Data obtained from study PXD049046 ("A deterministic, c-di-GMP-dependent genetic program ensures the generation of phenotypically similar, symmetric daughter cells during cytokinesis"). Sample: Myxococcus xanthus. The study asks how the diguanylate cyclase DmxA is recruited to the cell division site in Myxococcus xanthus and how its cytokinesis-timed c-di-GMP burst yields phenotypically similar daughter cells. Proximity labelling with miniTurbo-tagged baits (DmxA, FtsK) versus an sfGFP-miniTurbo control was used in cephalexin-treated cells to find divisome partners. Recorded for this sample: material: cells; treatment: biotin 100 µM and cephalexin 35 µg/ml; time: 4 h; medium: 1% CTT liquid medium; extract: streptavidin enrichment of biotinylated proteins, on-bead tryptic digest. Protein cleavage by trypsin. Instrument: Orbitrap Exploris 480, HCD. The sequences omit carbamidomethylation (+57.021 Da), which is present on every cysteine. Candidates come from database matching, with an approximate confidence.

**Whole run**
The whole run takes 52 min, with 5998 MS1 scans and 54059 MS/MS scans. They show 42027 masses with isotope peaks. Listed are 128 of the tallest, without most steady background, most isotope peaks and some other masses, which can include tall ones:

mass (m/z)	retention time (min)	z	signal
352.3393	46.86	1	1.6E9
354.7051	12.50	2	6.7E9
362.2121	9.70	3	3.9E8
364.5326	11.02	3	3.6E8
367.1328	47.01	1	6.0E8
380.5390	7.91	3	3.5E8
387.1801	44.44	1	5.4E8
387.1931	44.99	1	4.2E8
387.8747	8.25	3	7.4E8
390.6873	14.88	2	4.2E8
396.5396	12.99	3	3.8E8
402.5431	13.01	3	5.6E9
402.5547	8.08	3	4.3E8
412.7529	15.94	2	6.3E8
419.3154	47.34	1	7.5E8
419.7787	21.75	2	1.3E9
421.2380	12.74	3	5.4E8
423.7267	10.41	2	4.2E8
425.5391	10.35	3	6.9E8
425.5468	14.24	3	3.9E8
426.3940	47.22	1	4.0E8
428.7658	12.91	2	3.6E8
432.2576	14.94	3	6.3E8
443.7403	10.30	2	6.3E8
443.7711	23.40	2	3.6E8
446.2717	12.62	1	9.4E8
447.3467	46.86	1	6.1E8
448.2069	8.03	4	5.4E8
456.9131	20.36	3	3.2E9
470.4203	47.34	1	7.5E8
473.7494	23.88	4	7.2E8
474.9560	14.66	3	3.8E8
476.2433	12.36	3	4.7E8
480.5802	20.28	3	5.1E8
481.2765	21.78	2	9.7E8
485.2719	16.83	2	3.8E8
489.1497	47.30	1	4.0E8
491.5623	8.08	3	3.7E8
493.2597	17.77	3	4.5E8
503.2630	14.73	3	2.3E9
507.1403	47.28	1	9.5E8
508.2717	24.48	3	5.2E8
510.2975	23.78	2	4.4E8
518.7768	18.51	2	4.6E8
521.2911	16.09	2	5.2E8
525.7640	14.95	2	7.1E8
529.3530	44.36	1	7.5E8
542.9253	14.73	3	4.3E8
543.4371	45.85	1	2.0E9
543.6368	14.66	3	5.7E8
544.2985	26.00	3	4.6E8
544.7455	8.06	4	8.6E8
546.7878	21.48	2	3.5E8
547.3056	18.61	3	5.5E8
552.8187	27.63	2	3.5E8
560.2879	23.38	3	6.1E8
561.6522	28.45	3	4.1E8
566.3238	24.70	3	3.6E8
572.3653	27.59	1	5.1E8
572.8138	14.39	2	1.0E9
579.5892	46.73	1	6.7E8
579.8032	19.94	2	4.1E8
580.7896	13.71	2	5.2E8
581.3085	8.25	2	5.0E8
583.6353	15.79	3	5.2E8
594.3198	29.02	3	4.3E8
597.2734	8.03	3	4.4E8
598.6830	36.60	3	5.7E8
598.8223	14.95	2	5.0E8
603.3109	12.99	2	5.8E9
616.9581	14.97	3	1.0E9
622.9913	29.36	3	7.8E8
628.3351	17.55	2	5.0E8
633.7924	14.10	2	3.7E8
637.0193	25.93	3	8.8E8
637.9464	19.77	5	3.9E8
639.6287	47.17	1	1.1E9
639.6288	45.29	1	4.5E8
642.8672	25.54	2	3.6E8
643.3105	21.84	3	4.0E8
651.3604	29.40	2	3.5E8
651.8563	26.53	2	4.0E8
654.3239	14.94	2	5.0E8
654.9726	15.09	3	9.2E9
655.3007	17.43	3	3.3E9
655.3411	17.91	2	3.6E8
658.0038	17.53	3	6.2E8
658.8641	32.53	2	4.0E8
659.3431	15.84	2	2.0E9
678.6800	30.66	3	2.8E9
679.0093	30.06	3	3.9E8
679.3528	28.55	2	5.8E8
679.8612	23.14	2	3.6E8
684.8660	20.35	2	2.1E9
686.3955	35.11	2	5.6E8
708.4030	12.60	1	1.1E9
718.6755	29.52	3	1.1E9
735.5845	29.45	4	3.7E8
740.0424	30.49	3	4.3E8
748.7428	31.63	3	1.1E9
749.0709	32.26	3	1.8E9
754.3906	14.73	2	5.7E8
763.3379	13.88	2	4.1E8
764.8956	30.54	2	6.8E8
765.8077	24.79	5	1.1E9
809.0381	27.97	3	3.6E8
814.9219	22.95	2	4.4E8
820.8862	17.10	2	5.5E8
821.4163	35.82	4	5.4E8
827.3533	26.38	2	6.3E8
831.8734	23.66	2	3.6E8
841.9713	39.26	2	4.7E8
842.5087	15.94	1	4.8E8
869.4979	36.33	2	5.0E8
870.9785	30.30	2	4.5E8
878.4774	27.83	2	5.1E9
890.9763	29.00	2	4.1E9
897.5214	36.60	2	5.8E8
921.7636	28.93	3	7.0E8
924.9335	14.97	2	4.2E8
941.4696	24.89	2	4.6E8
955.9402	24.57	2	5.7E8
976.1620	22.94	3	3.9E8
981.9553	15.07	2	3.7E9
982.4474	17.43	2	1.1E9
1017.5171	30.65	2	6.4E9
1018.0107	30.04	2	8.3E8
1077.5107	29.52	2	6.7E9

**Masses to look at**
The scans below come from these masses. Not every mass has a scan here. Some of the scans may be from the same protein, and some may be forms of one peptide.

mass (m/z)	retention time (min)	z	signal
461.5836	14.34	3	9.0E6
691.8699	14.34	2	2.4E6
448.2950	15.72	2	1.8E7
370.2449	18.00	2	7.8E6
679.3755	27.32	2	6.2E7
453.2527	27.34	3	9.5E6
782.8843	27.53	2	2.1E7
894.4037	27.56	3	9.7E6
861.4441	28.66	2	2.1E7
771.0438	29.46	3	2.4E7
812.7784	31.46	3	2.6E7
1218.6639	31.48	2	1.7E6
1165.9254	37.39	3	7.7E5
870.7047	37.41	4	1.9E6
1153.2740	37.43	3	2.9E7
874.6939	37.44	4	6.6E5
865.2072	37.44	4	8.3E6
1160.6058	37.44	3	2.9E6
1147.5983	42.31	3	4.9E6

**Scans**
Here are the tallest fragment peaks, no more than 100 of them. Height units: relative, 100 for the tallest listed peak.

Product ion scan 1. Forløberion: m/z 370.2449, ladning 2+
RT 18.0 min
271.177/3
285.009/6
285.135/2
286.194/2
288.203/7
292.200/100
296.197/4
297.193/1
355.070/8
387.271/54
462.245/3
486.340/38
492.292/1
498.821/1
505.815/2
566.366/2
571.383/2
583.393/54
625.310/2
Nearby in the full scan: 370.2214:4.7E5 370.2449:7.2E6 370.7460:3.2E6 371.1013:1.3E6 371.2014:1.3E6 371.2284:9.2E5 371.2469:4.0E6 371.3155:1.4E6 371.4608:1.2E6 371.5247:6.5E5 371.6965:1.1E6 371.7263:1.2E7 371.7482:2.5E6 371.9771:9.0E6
Annotation: y2 288.203, y3 387.271, y4 486.340, y5 583.393, y5 2+ 292.200, y2-NH3 271.177, y5-NH3 566.366, VPV internal 296.197
Candidate: GVPVVLR (probable, 85%); none of these (unlikely, 15%)
Protein: Methylenetetrahydrofolate--tRNA-(uracil-5-)-methyltransferase TrmFO (trmFO, Q9S449)

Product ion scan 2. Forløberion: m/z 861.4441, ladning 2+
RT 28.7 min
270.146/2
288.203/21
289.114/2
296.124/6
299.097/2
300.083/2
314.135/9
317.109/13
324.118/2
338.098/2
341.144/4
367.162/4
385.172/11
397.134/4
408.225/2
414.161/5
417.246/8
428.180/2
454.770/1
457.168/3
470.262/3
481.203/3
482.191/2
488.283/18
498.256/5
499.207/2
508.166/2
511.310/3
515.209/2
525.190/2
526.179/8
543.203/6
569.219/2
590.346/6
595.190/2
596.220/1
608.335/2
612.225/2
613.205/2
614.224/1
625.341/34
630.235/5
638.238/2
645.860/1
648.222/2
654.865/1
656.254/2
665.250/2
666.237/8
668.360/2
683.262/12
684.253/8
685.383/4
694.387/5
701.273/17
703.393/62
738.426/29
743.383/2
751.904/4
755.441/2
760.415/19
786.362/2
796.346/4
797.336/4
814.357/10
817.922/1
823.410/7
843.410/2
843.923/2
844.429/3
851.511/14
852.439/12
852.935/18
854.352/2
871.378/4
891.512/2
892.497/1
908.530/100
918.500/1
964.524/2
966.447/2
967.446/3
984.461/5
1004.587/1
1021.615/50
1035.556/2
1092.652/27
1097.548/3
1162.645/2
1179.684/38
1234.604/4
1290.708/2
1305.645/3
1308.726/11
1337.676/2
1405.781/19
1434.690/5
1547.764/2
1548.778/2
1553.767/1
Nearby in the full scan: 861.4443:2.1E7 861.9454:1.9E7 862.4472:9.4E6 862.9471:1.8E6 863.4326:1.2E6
Annotation: y2 288.203, y3 417.246, y4 488.283, y5 625.341, y6 738.426, y7 851.511, y8 908.530, y8 2+ 454.770, y9 1021.615, y9 2+ 511.310, y10 1092.652, y11 1179.684, y11 2+ 590.346, y12 1308.726, y12 2+ 654.865, y13 1405.781, y13 2+ 703.393, y14 2+ 760.415, y15 2+ 817.922, b3 317.109, b4 414.161, b5 543.203, b6 630.235, b7 701.273, b8 814.357, b9 871.378, b10 984.461, b11 1097.548, b12 1234.604, b13 1305.645, b14 1434.690, b15 1547.764, y8-NH3 891.512, y9-NH3 1004.587, y12-H2O 1290.708, y12-H2O 2+ 645.860, y13-H2O 2+ 694.387, y14-NH3 2+ 751.904, b3-H2O 299.097, b3-NH3 300.083, b4-NH3 397.134, b5-H2O 525.190, b5-NH3 526.179, b6-H2O 612.225, b6-NH3 613.205, b7-H2O 683.262, b7-NH3 684.253, b8-H2O 796.346, b8-NH3 797.336, b9-NH3 854.352, b10-H2O 966.447, a3 289.114, a5 515.209, a8 786.362, parent-H2O 2+ 852.439, parent-NH3 2+ 852.935, PES-H2O internal 296.124, PES internal 314.135, NPE internal 341.144, PESA internal 385.172, NPES internal 428.180, PESAI internal 498.256, b10-H2O iso1 967.446, b15 iso1 1548.778
Candidate: SDNPESAIGLLHAELR (confident, 99%)
Protein: Methylenetetrahydrofolate--tRNA-(uracil-5-)-methyltransferase TrmFO (trmFO, Q9S449)

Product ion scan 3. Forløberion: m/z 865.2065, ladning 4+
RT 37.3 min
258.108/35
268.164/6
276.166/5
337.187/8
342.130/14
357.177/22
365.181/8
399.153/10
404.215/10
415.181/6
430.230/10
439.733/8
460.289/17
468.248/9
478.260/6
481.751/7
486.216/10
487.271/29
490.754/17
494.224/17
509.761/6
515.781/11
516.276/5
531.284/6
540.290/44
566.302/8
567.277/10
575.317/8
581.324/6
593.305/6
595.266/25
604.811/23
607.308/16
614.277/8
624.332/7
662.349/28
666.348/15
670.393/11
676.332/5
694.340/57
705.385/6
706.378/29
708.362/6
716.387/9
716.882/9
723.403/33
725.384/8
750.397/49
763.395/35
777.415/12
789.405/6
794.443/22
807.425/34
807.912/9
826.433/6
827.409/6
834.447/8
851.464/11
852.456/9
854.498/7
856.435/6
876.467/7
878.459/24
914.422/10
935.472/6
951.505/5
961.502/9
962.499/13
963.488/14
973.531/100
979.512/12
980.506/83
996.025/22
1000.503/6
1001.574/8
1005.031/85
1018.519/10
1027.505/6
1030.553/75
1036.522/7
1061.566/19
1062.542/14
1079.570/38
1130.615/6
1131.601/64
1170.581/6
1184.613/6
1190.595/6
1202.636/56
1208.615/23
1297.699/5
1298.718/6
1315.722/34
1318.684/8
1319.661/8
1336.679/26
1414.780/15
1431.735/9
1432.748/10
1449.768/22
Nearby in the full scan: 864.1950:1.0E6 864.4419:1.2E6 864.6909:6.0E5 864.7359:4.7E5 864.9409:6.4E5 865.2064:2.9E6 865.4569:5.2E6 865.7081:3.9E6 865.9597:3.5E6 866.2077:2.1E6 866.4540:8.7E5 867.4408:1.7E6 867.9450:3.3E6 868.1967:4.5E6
Annotation: y2 276.166, y4 460.289, y5 575.317, y6 662.349, y7 763.395, y8 876.467, y9 973.531, y9 2+ 487.271, y10 1030.553, y10 2+ 515.781, y11 1131.601, y11 2+ 566.302, y12 1202.636, y13 1315.722, y14 1414.780, y20 2+ 1005.031, y21 2+ 1061.566, b6 624.332, b7 723.403, b8 794.443, b9 851.464, b10 980.506, b11 1079.570, b12 1208.615, b13 1336.679, b14 1449.768, y8-NH3 2+ 430.230, y9-H2O 2+ 478.260, y12-H2O 1184.613, y12-NH3 2+ 593.305, y13-H2O 1297.699, y20-H2O 2+ 996.025, b4-NH3 365.181, b5-NH3 494.224, b6-NH3 607.308, b7-H2O 705.385, b7-NH3 706.378, b8-NH3 777.415, b9-NH3 834.447, b10-H2O 962.499, b10-NH3 963.488, b11-NH3 1062.542, b12-H2O 1190.595, b13-H2O 1318.684, b13-NH3 1319.661, b14-H2O 1431.735, b14-NH3 1432.748, EQ internal 258.108, GPL internal 268.164, PED internal 342.130, VEQ internal 357.177, PEDG internal 399.153, GEVE internal 415.181, EQLP internal 468.248, EVEQ internal 486.216
Candidate: QPGVELVAGEVEQLPEDGPVVIATGPLTSDALTR (confident, 99%)
Protein: Methylenetetrahydrofolate--tRNA-(uracil-5-)-methyltransferase TrmFO (trmFO, Q9S449)

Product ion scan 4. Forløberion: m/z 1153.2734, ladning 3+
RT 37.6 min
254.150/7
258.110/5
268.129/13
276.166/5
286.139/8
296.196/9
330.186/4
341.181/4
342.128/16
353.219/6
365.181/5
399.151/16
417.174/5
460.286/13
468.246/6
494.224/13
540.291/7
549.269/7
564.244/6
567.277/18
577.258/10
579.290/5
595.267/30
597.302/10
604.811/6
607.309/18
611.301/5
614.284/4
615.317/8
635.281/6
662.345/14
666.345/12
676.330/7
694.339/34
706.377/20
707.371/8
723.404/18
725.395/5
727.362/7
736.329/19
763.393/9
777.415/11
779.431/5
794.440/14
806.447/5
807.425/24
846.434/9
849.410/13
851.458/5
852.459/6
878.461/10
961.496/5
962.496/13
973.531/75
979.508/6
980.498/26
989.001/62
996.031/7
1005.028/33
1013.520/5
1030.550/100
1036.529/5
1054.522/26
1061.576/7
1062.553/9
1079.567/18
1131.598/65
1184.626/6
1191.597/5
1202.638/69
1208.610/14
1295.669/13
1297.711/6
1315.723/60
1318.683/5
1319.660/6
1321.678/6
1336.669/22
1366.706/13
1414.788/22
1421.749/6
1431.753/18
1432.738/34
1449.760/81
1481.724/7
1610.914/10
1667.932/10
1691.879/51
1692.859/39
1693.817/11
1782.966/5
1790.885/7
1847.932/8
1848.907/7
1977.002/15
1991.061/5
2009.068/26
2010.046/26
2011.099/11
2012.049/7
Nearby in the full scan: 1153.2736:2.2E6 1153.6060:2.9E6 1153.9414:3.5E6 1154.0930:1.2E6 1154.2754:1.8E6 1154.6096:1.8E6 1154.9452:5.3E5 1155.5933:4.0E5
The same neutral mass as scan 3, at another charge and at about the same time. Shared peaks include scan 3's y9, y10, y11, y12, y13, y14, y20 2+ and y21 2+.
Annotation: y2 276.166, y4 460.286, y6 662.345, y7 763.393, y9 973.531, y10 1030.550, y11 1131.598, y12 1202.638, y13 1315.723, y14 1414.788, y16 1610.914, y17 1667.932, y18 1782.966, y20 2009.068, y20 2+ 1005.028, y21 2+ 1061.576, b7 723.404, b8 794.440, b9 851.458, b10 980.498, b11 1079.567, b12 1208.610, b13 1336.669, b14 1449.760, b17 1790.885, y10-NH3 1013.520, y12-H2O 1184.626, y13-H2O 1297.711, y20-H2O 1991.061, y20-H2O 2+ 996.031, y25-NH3 2+ 1295.669, b4-NH3 365.181, b5-NH3 494.224, b6-NH3 607.309, b7-NH3 706.377, b8-NH3 777.415, b10-H2O 962.496, b11-NH3 1062.553, b12-NH3 1191.597, b13-NH3 1319.660, b14-H2O 1431.753, b14-NH3 1432.738, PGV internal 254.150, EQ internal 258.110, GVE-H2O internal 268.129, GVE internal 286.139, PVV internal 296.196, PED internal 342.128, GPVV internal 353.219, PEDG internal 399.151, EQLP internal 468.246
Candidate: QPGVELVAGEVEQLPEDGPVVIATGPLTSDALTR (confident, 99%)
Protein: Methylenetetrahydrofolate--tRNA-(uracil-5-)-methyltransferase TrmFO (trmFO, Q9S449)
Probably mixed in: VVMPSTPLDAYGLLITACQEK (2+, m/z 1153.59): b3 330.186, y4 564.244, b6 615.317, y5 635.281, y6 736.329, y7 849.410, y12 1366.706, y13 1481.724, y18 1977.002

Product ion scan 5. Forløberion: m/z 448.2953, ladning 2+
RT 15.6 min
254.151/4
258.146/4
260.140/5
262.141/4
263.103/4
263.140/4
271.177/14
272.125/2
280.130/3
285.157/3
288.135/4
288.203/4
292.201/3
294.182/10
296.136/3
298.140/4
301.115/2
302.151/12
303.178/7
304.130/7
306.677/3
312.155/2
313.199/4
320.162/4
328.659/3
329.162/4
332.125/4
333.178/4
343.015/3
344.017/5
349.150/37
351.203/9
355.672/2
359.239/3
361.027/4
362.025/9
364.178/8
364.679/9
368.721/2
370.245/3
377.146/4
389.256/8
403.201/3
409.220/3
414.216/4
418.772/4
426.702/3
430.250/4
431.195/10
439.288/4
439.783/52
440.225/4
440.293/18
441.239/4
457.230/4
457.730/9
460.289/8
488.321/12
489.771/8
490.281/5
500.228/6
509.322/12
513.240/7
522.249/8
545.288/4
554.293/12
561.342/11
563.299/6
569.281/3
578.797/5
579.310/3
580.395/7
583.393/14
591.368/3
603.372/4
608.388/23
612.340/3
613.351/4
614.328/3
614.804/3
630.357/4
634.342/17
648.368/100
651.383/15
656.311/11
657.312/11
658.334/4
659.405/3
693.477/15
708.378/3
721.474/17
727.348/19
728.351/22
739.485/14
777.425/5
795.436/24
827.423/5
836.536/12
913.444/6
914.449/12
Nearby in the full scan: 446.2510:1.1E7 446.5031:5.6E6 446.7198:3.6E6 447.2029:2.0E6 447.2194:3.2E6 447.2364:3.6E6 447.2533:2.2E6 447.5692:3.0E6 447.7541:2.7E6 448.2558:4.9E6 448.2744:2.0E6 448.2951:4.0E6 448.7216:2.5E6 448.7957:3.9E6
Relative to scan 1, this peptide measures about 156.10 Da heavier. Recurring here: that scan's y2, y5 and y5 2+.
Annotation: y2 288.203, y5 583.393, y5 2+ 292.201, y7 739.485, y7 2+ 370.245, b3 313.199, b5 509.322, b6 608.388, b7 721.474, y2-NH3 271.177, b6-NH3 591.368, a6 580.395, a7 693.477, parent-H2O 2+ 439.288, parent-NH3 2+ 439.783
Candidate: RGVPVVLR (probable, 95%)
Protein: Methylenetetrahydrofolate--tRNA-(uracil-5-)-methyltransferase TrmFO (trmFO, Q9S449)
Probably mixed in: ALLESVASEHGAR (3+, m/z 447.24): y3 303.178, y5 569.281, y6 656.311, y7 727.348, y9 913.444

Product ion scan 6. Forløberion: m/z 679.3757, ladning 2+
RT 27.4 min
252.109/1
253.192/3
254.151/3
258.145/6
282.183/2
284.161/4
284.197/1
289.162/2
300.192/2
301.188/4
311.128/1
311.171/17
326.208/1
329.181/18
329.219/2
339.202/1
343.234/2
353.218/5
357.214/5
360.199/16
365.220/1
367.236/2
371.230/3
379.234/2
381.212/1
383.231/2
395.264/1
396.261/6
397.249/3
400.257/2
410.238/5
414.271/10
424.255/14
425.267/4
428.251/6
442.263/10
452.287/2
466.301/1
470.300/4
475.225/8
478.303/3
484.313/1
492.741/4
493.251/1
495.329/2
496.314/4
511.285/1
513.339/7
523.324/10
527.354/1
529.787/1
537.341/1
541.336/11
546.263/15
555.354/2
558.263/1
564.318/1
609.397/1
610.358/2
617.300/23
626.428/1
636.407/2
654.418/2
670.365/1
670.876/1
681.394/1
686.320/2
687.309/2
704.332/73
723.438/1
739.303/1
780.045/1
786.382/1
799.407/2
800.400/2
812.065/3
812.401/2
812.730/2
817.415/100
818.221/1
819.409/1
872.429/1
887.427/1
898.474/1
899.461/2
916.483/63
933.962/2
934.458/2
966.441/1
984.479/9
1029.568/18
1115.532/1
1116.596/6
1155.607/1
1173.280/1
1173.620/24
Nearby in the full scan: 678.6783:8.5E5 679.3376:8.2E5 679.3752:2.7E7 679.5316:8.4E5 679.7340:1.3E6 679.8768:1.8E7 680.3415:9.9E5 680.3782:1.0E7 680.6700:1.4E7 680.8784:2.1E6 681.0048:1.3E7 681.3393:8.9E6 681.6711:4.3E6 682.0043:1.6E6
Annotation: y2 289.162, y3 360.199, y4 475.225, y5 546.263, y6 617.300, y7 704.332, y8 817.415, y9 916.483, y10 1029.568, y11 1116.596, y12 1173.620, b4 329.181, b5 442.263, b6 541.336, b7 654.418, y7-H2O 686.320, y7-NH3 687.309, y8-H2O 799.407, y9-H2O 898.474, y9-NH3 899.461, y12-H2O 1155.607, b4-H2O 311.171, b5-H2O 424.255, b6-H2O 523.324, b7-H2O 636.407, b8-H2O 723.438, a4 301.188, a5 414.271, a6 513.339, parent-H2O 2+ 670.365, LGS internal 258.145, SLV-H2O internal 282.183, SLV internal 300.192, GSLV internal 357.214, LGSL internal 371.230
Candidate: ALGSLVLSAADANR (confident, 99%)
Protein: Methylenetetrahydrofolate--tRNA-(uracil-5-)-methyltransferase TrmFO (trmFO, Q9S449)

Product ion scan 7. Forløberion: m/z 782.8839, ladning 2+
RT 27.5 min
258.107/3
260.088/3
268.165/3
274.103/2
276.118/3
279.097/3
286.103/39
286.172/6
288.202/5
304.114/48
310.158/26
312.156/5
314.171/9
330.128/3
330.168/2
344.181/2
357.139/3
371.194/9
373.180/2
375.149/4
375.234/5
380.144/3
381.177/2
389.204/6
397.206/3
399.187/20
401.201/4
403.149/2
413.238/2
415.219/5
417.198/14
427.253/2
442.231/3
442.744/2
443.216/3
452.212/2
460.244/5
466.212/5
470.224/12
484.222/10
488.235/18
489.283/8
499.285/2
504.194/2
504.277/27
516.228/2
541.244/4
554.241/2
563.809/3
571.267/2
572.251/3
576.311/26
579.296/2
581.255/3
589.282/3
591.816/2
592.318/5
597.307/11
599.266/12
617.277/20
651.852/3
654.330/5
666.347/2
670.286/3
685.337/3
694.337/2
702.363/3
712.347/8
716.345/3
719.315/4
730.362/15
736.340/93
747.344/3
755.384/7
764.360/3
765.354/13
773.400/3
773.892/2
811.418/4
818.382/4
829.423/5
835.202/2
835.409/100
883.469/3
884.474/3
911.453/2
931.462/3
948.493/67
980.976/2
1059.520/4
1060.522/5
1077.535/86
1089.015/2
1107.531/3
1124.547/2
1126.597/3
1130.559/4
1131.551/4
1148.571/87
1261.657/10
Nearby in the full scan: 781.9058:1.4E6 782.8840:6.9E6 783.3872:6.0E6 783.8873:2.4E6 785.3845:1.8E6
Annotation: y2 288.202, y3 375.234, y4 489.283, y5 576.311, y6 736.340, y7 835.409, y8 948.493, y9 1077.535, y10 1148.571, y11 1261.657, b3 304.114, b4 417.198, b5 488.235, b6 617.277, b7 730.362, b8 829.423, y6-NH3 719.315, y7-NH3 818.382, y8-NH3 931.462, y9-H2O 1059.520, y10-H2O 1130.559, y10-NH3 1131.551, b3-H2O 286.103, b4-H2O 399.187, b5-H2O 470.224, b6-H2O 599.266, b7-H2O 712.347, b8-H2O 811.418, a3 276.118, a4 389.204, a6 589.282, a7 702.363, DTL-H2O internal 312.156, LAE internal 314.171, DTL internal 330.168, DTLA internal 401.201, AELV internal 413.238, TLAE internal 415.219, LAEL internal 427.253, y9-H2O iso1 1060.522
Candidate: SDTLAELVCSNSLR (confident, 99%)
Protein: Methylenetetrahydrofolate--tRNA-(uracil-5-)-methyltransferase TrmFO (trmFO, Q9S449)

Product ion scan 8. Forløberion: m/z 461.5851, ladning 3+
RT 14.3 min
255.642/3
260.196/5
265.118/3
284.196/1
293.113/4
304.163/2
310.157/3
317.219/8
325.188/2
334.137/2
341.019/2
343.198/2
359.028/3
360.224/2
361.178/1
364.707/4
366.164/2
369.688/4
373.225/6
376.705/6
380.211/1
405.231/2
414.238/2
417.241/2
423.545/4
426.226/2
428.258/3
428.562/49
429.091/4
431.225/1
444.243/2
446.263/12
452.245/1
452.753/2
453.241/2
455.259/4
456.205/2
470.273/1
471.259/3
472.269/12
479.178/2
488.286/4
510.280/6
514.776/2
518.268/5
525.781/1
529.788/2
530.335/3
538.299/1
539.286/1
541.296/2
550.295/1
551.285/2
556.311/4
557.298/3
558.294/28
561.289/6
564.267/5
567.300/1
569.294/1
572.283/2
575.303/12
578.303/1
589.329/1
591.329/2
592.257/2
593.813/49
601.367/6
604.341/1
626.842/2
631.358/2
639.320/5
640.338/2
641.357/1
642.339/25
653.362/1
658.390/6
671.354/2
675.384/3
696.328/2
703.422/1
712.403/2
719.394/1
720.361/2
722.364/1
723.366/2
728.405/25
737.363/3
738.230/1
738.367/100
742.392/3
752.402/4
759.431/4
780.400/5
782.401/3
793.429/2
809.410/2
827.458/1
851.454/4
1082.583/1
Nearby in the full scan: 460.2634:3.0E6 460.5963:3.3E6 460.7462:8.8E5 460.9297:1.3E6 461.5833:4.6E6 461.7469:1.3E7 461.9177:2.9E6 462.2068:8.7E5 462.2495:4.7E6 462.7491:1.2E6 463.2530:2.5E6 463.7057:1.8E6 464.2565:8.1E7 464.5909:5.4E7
Annotation: y2 304.163, y6 2+ 380.211, y8 2+ 472.269, y9 2+ 529.788, y10 2+ 558.294, y11 2+ 593.813, y12 2+ 642.339, y12 3+ 428.562, b4 325.188, y4-NH3 572.283, y5-NH3 671.354, y6-NH3 742.392, LAV internal 284.196
Candidate: VPAGDALAVERER (confident, 99%)
Protein: Methylenetetrahydrofolate--tRNA-(uracil-5-)-methyltransferase TrmFO (trmFO, Q9S449)
Probably mixed in: AIYEEGLK (2+, m/z 461.75): y2 260.196, y3 317.219, y4 446.263, y5 575.303, y6 738.367, y7 851.454

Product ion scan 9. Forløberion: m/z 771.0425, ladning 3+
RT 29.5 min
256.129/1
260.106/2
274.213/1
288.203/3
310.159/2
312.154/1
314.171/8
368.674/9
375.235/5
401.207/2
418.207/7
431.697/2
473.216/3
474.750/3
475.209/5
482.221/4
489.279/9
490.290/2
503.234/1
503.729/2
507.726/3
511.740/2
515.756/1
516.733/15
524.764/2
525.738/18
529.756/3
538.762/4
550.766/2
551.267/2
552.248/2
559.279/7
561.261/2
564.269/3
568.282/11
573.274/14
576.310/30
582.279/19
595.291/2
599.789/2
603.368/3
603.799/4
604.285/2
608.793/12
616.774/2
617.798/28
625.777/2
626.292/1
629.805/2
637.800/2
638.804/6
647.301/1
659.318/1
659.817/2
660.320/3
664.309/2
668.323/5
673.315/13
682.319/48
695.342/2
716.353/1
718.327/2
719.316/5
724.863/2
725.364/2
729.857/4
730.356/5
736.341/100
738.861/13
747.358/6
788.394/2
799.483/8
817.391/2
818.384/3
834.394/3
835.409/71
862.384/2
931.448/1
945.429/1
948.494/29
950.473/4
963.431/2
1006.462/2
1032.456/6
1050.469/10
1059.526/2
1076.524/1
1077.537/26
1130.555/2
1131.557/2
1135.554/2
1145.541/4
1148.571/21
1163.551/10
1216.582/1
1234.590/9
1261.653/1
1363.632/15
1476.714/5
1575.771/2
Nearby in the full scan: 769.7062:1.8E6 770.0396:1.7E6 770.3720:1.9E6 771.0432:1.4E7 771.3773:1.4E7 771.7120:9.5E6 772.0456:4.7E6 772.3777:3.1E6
Compared with scan 7, the neutral mass is about 746.35 Da heavier. Shared peaks include that scan's y4, y5, y6, y7, y8, y9, y10 and y11. Shifted by that mass: that scan's b3 to 1050.469 (b8 here), b4 to 1163.551 (b9 here), b5 to 1234.590 (b10 here), b6 to 1363.632 (b11 here), b7 to 1476.714 (b12 here).
Annotation: y2 288.203, y3 375.235, y4 489.279, y5 576.310, y6 736.341, y6 2+ 368.674, y7 835.409, y7 2+ 418.207, y8 948.494, y8 2+ 474.750, y9 1077.537, y10 1148.571, y11 1261.653, b3 256.129, b5 747.358, b6 834.394, b7 2+ 475.209, b8 1050.469, b8 2+ 525.738, b9 1163.551, b9 2+ 582.279, b10 1234.590, b10 2+ 617.798, b11 1363.632, b11 2+ 682.319, b12 1476.714, b12 2+ 738.861, b13 1575.771, b13 2+ 788.394, y5-NH3 559.279, y6-H2O 718.327, y6-NH3 719.316, y7-H2O 817.391, y7-NH3 818.384, y9-H2O 1059.526, y10-H2O 1130.555, b8-H2O 1032.456, b8-H2O 2+ 516.733, b9-H2O 1145.541, b9-H2O 2+ 573.274, b10-H2O 1216.582, b10-H2O 2+ 608.793, b11-H2O 2+ 673.315, b12-H2O 2+ 729.857, a9 1135.554, VC internal 260.106, LAE internal 314.171, PAHK[Biotin]SD internal 862.384, b12-H2O 2+ iso1 730.356, y10-H2O iso1 1131.557
Candidate: SPAHK[Biotin]SDTLAELVCSNSLR (probable, 90%)
Protein: Methylenetetrahydrofolate--tRNA-(uracil-5-)-methyltransferase TrmFO (trmFO, Q9S449)

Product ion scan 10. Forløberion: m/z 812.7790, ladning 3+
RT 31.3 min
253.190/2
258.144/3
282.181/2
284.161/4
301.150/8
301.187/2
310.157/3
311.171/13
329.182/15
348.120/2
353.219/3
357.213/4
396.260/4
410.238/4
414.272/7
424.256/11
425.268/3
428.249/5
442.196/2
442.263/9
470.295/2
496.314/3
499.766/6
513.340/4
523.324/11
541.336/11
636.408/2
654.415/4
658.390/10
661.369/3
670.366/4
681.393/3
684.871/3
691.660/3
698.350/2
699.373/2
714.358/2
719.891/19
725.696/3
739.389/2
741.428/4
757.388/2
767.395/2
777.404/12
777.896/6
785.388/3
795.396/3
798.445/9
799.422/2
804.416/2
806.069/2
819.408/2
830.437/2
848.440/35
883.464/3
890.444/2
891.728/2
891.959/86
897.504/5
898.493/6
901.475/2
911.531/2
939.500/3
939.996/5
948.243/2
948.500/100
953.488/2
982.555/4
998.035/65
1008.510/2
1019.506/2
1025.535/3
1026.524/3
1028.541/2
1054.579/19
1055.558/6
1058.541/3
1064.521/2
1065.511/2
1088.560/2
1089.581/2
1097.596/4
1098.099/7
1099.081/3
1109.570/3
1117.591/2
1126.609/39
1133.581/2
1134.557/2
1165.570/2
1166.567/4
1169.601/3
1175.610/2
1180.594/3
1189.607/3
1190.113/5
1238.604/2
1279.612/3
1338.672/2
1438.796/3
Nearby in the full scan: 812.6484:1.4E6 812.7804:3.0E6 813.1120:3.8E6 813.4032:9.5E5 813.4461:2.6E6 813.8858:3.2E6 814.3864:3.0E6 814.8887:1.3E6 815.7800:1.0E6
Compared with scan 6, the neutral mass is about 1078.58 Da heavier. Recurring here: scan 6's b4, b5, b6 and b7.
Annotation: y6 658.390, y8 830.437, y9 901.475, y10 2+ 499.766, y11 1097.596, y15 2+ 777.404, y17 2+ 848.440, y18 2+ 891.959, y19 2+ 948.500, y20 2+ 998.035, y21 2+ 1054.579, y22 2+ 1098.099, y23 2+ 1126.609, b4 329.182, b5 442.263, b6 541.336, b7 654.415, b14 2+ 670.366, b15 1438.796, y9-H2O 883.464, y16-NH3 2+ 804.416, y19-H2O 2+ 939.500, y19-NH3 2+ 939.996, y22-NH3 2+ 1089.581, y23-H2O 2+ 1117.591, b4-H2O 311.171, b5-H2O 424.256, b6-H2O 523.324, b7-H2O 636.408, b14-H2O 2+ 661.369, a4 301.187, a5 414.272, a6 513.340, LGS internal 258.144, GSLV internal 357.213
Candidate: ALGSLVLSAADANRVPAGDALAVER (confident, 99%)
Protein: Methylenetetrahydrofolate--tRNA-(uracil-5-)-methyltransferase TrmFO (trmFO, Q9S449)

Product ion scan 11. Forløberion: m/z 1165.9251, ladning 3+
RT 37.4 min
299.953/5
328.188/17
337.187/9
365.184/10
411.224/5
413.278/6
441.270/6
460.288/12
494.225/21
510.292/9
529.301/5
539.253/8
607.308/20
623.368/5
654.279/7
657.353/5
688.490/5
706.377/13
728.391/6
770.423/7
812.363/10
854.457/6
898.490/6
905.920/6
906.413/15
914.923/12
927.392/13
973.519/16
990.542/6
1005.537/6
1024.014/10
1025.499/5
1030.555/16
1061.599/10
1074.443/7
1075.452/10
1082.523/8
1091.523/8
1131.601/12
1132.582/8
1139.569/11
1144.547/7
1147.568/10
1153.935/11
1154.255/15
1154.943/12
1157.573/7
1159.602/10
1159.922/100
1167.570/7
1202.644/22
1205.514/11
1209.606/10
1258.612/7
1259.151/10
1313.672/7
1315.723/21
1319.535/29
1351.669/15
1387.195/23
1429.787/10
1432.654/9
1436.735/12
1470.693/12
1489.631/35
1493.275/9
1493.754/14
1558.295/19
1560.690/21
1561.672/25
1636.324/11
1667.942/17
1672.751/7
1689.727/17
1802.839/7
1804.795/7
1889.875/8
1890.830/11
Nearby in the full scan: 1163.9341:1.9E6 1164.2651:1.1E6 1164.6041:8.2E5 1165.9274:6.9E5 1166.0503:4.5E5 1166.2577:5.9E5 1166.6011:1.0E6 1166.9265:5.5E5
Annotation: y4 460.288, y9 973.519, y10 1030.555, y11 1131.601, y12 1202.644, y13 1315.723, y17 1667.942, y20 2+ 1024.014, y24 2+ 1258.612, y26 2+ 1351.669, y27 2+ 1387.195, y28 2+ 1436.735, y29 2+ 1493.275, b4-NH3 365.184, b5-NH3 494.225, b6-NH3 607.308, b7-NH3 706.377, parent-H2O 3+ 1159.922, VELV internal 441.270
Candidate: QPGVELVAGEVEQLPEDGPVVIATGPLTSDALTR + a potassium ion in place of a proton (+37.956 Da) (site open) (possible, 40%); none of these (possible, 60%)
Protein: Methylenetetrahydrofolate--tRNA-(uracil-5-)-methyltransferase TrmFO (trmFO, Q9S449), if the peptide is right

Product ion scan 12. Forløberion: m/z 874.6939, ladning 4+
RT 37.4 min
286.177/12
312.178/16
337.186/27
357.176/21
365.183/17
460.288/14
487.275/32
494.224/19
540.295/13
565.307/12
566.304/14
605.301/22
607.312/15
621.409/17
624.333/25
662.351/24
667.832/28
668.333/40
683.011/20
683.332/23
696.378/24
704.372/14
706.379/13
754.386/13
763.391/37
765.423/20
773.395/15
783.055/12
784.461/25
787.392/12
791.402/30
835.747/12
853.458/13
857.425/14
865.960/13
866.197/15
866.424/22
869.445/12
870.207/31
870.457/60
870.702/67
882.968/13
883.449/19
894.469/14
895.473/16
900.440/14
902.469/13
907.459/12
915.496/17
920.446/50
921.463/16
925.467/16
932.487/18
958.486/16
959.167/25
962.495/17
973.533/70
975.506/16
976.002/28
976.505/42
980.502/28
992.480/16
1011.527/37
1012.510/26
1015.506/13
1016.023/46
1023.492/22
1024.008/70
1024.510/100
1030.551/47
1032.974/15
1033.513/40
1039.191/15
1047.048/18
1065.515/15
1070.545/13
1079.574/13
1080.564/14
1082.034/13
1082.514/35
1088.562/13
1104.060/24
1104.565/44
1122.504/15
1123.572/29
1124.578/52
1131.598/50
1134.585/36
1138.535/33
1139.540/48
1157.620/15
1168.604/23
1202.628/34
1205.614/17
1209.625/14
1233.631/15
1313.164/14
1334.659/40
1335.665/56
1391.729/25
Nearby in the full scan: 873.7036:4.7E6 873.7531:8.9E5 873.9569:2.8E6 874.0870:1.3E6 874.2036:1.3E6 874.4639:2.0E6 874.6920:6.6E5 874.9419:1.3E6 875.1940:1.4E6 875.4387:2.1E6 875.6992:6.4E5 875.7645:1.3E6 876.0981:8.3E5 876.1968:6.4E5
Annotation: y4 460.288, y6 662.351, y7 763.391, y9 973.533, y9 2+ 487.275, y10 1030.551, y11 1131.598, y11 2+ 566.304, y12 1202.628, y20 2+ 1024.008, y21 2+ 1080.564, b6 624.333, b10 980.502, b11 1079.574, y18-H2O 2+ 882.968, y20-NH3 2+ 1015.506, b4-NH3 365.183, b5-NH3 494.224, b6-NH3 607.312, b7-NH3 706.379, b10-H2O 962.495, parent-H2O 4+ 870.207, IAT internal 286.177, VEQ internal 357.176, parent-H2O 4+ iso1 870.457, parent-H2O 4+ iso2 870.702, y20 2+ iso1 1024.510
Candidate: QPGVELVAGEVEQLPEDGPVVIATGPLTSDALTR plus a potassium ion in place of a proton (+37.956 Da), site not determined (possible, 40%); none of these (possible, 60%)
Protein: Methylenetetrahydrofolate--tRNA-(uracil-5-)-methyltransferase TrmFO (trmFO, Q9S449), if the peptide is right

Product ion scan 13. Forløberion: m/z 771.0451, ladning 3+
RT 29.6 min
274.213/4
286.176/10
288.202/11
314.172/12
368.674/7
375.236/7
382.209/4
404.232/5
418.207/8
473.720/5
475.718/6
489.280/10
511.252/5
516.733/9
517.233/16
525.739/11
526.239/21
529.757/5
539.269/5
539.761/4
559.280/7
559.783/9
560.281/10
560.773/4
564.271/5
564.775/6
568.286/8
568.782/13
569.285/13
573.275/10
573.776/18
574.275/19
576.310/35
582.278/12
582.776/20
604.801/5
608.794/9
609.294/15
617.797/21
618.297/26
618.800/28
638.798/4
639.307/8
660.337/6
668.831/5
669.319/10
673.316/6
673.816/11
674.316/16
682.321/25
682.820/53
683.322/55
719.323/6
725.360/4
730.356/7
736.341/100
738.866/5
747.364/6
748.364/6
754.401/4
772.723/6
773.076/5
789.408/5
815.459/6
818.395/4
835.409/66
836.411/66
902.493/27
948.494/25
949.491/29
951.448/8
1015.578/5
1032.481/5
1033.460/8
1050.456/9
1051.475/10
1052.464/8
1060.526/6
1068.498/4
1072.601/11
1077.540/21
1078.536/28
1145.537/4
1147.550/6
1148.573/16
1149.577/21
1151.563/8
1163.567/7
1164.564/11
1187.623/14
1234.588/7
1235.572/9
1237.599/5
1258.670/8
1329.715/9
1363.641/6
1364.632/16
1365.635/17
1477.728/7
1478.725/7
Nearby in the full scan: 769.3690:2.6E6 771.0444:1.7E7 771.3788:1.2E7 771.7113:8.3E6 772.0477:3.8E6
Same precursor as scan 9 and at about the same time. The peaks in common include that scan's y5, y6, y6 2+, y7, y7 2+, y8, y9 and y10.
Annotation: y2 288.202, y3 375.236, y4 489.280, y5 576.310, y6 736.341, y6 2+ 368.674, y7 835.409, y7 2+ 418.207, y8 948.494, y9 1077.540, y9 2+ 539.269, y10 1148.573, y13 1477.728, b5 747.364, b8 1050.456, b8 2+ 525.739, b9 1163.567, b9 2+ 582.278, b10 1234.588, b10 2+ 617.797, b11 1363.641, b11 2+ 682.321, b12 2+ 738.866, y5-NH3 559.280, y6-NH3 719.323, y7-NH3 818.395, y9-NH3 1060.526, y15-NH3 2+ 951.448, b8-NH3 1033.460, b8-H2O 2+ 516.733, b8-NH3 2+ 517.233, b9-H2O 1145.537, b9-H2O 2+ 573.275, b9-NH3 2+ 573.776, b10-H2O 2+ 608.794, b10-NH3 2+ 609.294, b11-H2O 2+ 673.316, b11-NH3 2+ 673.816, b12-NH3 2+ 730.356, TLA internal 286.176, LAE internal 314.172, b9-NH3 2+ iso1 574.275, b10 2+ iso1 618.297, b10 2+ iso2 618.800, b11-NH3 2+ iso1 674.316, y7 iso1 836.411, y8 iso1 949.491, y10 iso1 1149.577, y13 iso1 1478.725
Candidate: SPAHK[Biotin]SDTLAELVCSNSLR (likely, 80%); none of these (unlikely, 20%)
Protein: Methylenetetrahydrofolate--tRNA-(uracil-5-)-methyltransferase TrmFO (trmFO, Q9S449), if the peptide is right

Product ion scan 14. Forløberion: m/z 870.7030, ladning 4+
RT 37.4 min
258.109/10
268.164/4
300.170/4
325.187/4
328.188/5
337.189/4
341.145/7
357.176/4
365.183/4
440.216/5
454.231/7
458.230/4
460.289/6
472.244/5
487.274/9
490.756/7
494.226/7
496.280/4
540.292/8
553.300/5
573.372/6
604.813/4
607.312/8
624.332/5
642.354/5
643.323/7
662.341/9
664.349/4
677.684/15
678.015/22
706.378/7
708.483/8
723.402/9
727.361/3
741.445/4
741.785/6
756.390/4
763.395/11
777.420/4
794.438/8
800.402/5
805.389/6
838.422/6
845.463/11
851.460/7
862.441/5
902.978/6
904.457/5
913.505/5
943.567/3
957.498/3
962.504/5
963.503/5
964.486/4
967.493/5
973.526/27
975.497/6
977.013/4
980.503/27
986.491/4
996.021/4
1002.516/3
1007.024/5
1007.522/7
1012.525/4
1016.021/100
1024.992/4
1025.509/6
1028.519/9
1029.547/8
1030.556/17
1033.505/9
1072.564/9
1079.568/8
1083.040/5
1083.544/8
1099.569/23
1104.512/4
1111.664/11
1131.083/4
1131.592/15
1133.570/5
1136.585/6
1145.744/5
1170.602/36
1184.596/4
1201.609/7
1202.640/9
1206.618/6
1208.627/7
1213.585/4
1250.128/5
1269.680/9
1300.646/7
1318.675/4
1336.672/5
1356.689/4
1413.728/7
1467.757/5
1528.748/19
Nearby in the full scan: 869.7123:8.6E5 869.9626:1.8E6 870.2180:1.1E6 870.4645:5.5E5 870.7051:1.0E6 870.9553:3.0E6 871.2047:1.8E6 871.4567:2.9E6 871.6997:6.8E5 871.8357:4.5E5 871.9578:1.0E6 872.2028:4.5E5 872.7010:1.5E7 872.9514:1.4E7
Relative to scan 4, the neutral mass is about 21.98 Da heavier. Recurring here: that scan's b13, y4, y6, y7, y9, y10, y11 and y12. Moved by the same mass, divided by the ion's charge: scan 4's y20 2+ to 1016.021, y21 2+ to 1072.564.
Annotation: y4 460.289, y6 662.341, y7 763.395, y9 973.526, y9 2+ 487.274, y10 1030.556, y11 1131.592, y12 1202.640, y18 2+ 902.978, y19 2+ 967.493, y20 2+ 1016.021, y21 2+ 1072.564, y22 2+ 1136.585, b6 624.332, b7 723.402, b8 794.438, b9 851.460, b10 980.503, b11 1079.568, b12 1208.627, b13 1336.672, y10-H2O 1012.525, y20-H2O 2+ 1007.024, y20-NH3 2+ 1007.522, b4-NH3 365.183, b5-NH3 494.226, b6-NH3 607.312, b7-NH3 706.378, b8-NH3 777.420, b10-H2O 962.504, b13-H2O 1318.675, EQ internal 258.109, GPL internal 268.164, VEQ internal 357.176, b10-H2O iso1 963.503
Candidate: QPGVELVAGEVEQLPEDGPVVIATGPLTSDALTR with a sodium ion in place of a proton (+21.982 Da) (unlocalised) (probable, 90%)
Protein: Methylenetetrahydrofolate--tRNA-(uracil-5-)-methyltransferase TrmFO (trmFO, Q9S449)

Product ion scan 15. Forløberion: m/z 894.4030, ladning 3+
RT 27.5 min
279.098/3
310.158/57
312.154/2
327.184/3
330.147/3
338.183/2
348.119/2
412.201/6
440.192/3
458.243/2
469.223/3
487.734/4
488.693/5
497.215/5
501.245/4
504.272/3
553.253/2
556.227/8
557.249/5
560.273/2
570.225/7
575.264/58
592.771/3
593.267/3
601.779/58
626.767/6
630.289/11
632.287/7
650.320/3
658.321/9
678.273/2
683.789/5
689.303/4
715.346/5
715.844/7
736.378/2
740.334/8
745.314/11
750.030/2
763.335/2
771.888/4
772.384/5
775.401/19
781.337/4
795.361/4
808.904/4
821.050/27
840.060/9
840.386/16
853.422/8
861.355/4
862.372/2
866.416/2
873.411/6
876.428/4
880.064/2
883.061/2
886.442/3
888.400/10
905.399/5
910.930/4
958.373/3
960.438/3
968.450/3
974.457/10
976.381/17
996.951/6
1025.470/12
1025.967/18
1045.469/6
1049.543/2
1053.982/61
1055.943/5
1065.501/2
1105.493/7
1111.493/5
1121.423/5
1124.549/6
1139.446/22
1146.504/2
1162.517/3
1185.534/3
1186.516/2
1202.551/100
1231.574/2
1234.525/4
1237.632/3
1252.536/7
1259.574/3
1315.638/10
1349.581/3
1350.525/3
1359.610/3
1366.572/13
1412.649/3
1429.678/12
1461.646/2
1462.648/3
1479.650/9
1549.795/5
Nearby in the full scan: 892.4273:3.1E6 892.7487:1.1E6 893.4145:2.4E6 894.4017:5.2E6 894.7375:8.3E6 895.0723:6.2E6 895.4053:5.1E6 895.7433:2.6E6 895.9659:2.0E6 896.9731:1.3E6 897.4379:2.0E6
Annotation: no ion series assigned
Candidate: no peptide assigned

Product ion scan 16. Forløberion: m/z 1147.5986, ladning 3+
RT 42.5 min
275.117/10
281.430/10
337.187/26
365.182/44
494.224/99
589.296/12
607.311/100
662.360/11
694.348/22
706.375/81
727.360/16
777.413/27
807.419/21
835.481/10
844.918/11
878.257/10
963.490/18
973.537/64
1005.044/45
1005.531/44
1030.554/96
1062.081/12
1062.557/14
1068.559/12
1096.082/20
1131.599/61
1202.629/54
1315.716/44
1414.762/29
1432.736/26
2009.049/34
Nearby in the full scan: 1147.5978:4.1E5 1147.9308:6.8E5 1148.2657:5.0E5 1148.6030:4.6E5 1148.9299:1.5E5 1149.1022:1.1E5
Relative to scan 3, the neutral mass is about 17.02 Da lighter. Shared peaks include that scan's y6, y9, y10, y11, y12, y13, y14 and y20 2+. Moved by the same mass: that scan's b6 to 607.311, b7 to 706.375, b8 to 777.413, b10 to 963.490, b11 to 1062.557.
Annotation: y6 662.360, y9 973.537, y10 1030.554, y11 1131.599, y12 1202.629, y13 1315.716, y14 1414.762, y20 2009.049, y20 2+ 1005.044, b4 365.182, b5 494.224, b6 607.311, b7 706.375, b8 777.413, b10 963.490, b11 1062.557, b14 1432.736, b6-H2O 589.296, a4 337.187
Candidate: [Gln->pyro-Glu]-QPGVELVAGEVEQLPEDGPVVIATGPLTSDALTR (probable, 90%)
Protein: Methylenetetrahydrofolate--tRNA-(uracil-5-)-methyltransferase TrmFO (trmFO, Q9S449)

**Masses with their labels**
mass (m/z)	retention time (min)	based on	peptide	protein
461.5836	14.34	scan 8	VPAGDALAVERER	trmFO
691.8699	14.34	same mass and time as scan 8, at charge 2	VPAGDALAVERER	trmFO
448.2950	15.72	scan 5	RGVPVVLR	trmFO
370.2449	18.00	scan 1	GVPVVLR	trmFO
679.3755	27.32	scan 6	ALGSLVLSAADANR	trmFO
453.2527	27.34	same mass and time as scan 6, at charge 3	ALGSLVLSAADANR	trmFO
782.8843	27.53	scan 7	SDTLAELVCSNSLR	trmFO
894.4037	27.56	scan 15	no label	-
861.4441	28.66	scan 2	SDNPESAIGLLHAELR	trmFO
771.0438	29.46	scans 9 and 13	SPAHK[Biotin]SDTLAELVCSNSLR	trmFO
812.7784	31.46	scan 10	ALGSLVLSAADANRVPAGDALAVER	trmFO
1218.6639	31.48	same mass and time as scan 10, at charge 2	ALGSLVLSAADANRVPAGDALAVER	trmFO
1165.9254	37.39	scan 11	QPGVELVAGEVEQLPEDGPVVIATGPLTSDALTR, carrying a potassium ion in place of a proton (+37.956 Da) at an undetermined site (only a guess)	trmFO, if the peptide is right
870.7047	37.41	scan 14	QPGVELVAGEVEQLPEDGPVVIATGPLTSDALTR, carrying a sodium ion in place of a proton (+21.982 Da) at an undetermined site	trmFO
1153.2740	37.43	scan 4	QPGVELVAGEVEQLPEDGPVVIATGPLTSDALTR	trmFO
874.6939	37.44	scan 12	QPGVELVAGEVEQLPEDGPVVIATGPLTSDALTR with a potassium ion in place of a proton (+37.956 Da); the site is not settled (only a guess)	trmFO, if the peptide is right
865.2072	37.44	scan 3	QPGVELVAGEVEQLPEDGPVVIATGPLTSDALTR	trmFO
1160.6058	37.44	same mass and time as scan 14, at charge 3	QPGVELVAGEVEQLPEDGPVVIATGPLTSDALTR, carrying a sodium ion in place of a proton (+21.982 Da) at an undetermined site	trmFO
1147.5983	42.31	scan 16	[Gln->pyro-Glu]-QPGVELVAGEVEQLPEDGPVVIATGPLTSDALTR	trmFO

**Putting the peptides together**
- Scans 1, 2, 3, 4, 5, 6, 7, 8, 9, 10, 14 and 16: 9 peptides of Methylenetetrahydrofolate--tRNA-(uracil-5-)-methyltransferase TrmFO (trmFO, Q9S449). These scans cover residues 27-34, 42-103 and 115-148 of its 457 residues. Scans 11, 12 and 13 may belong here too.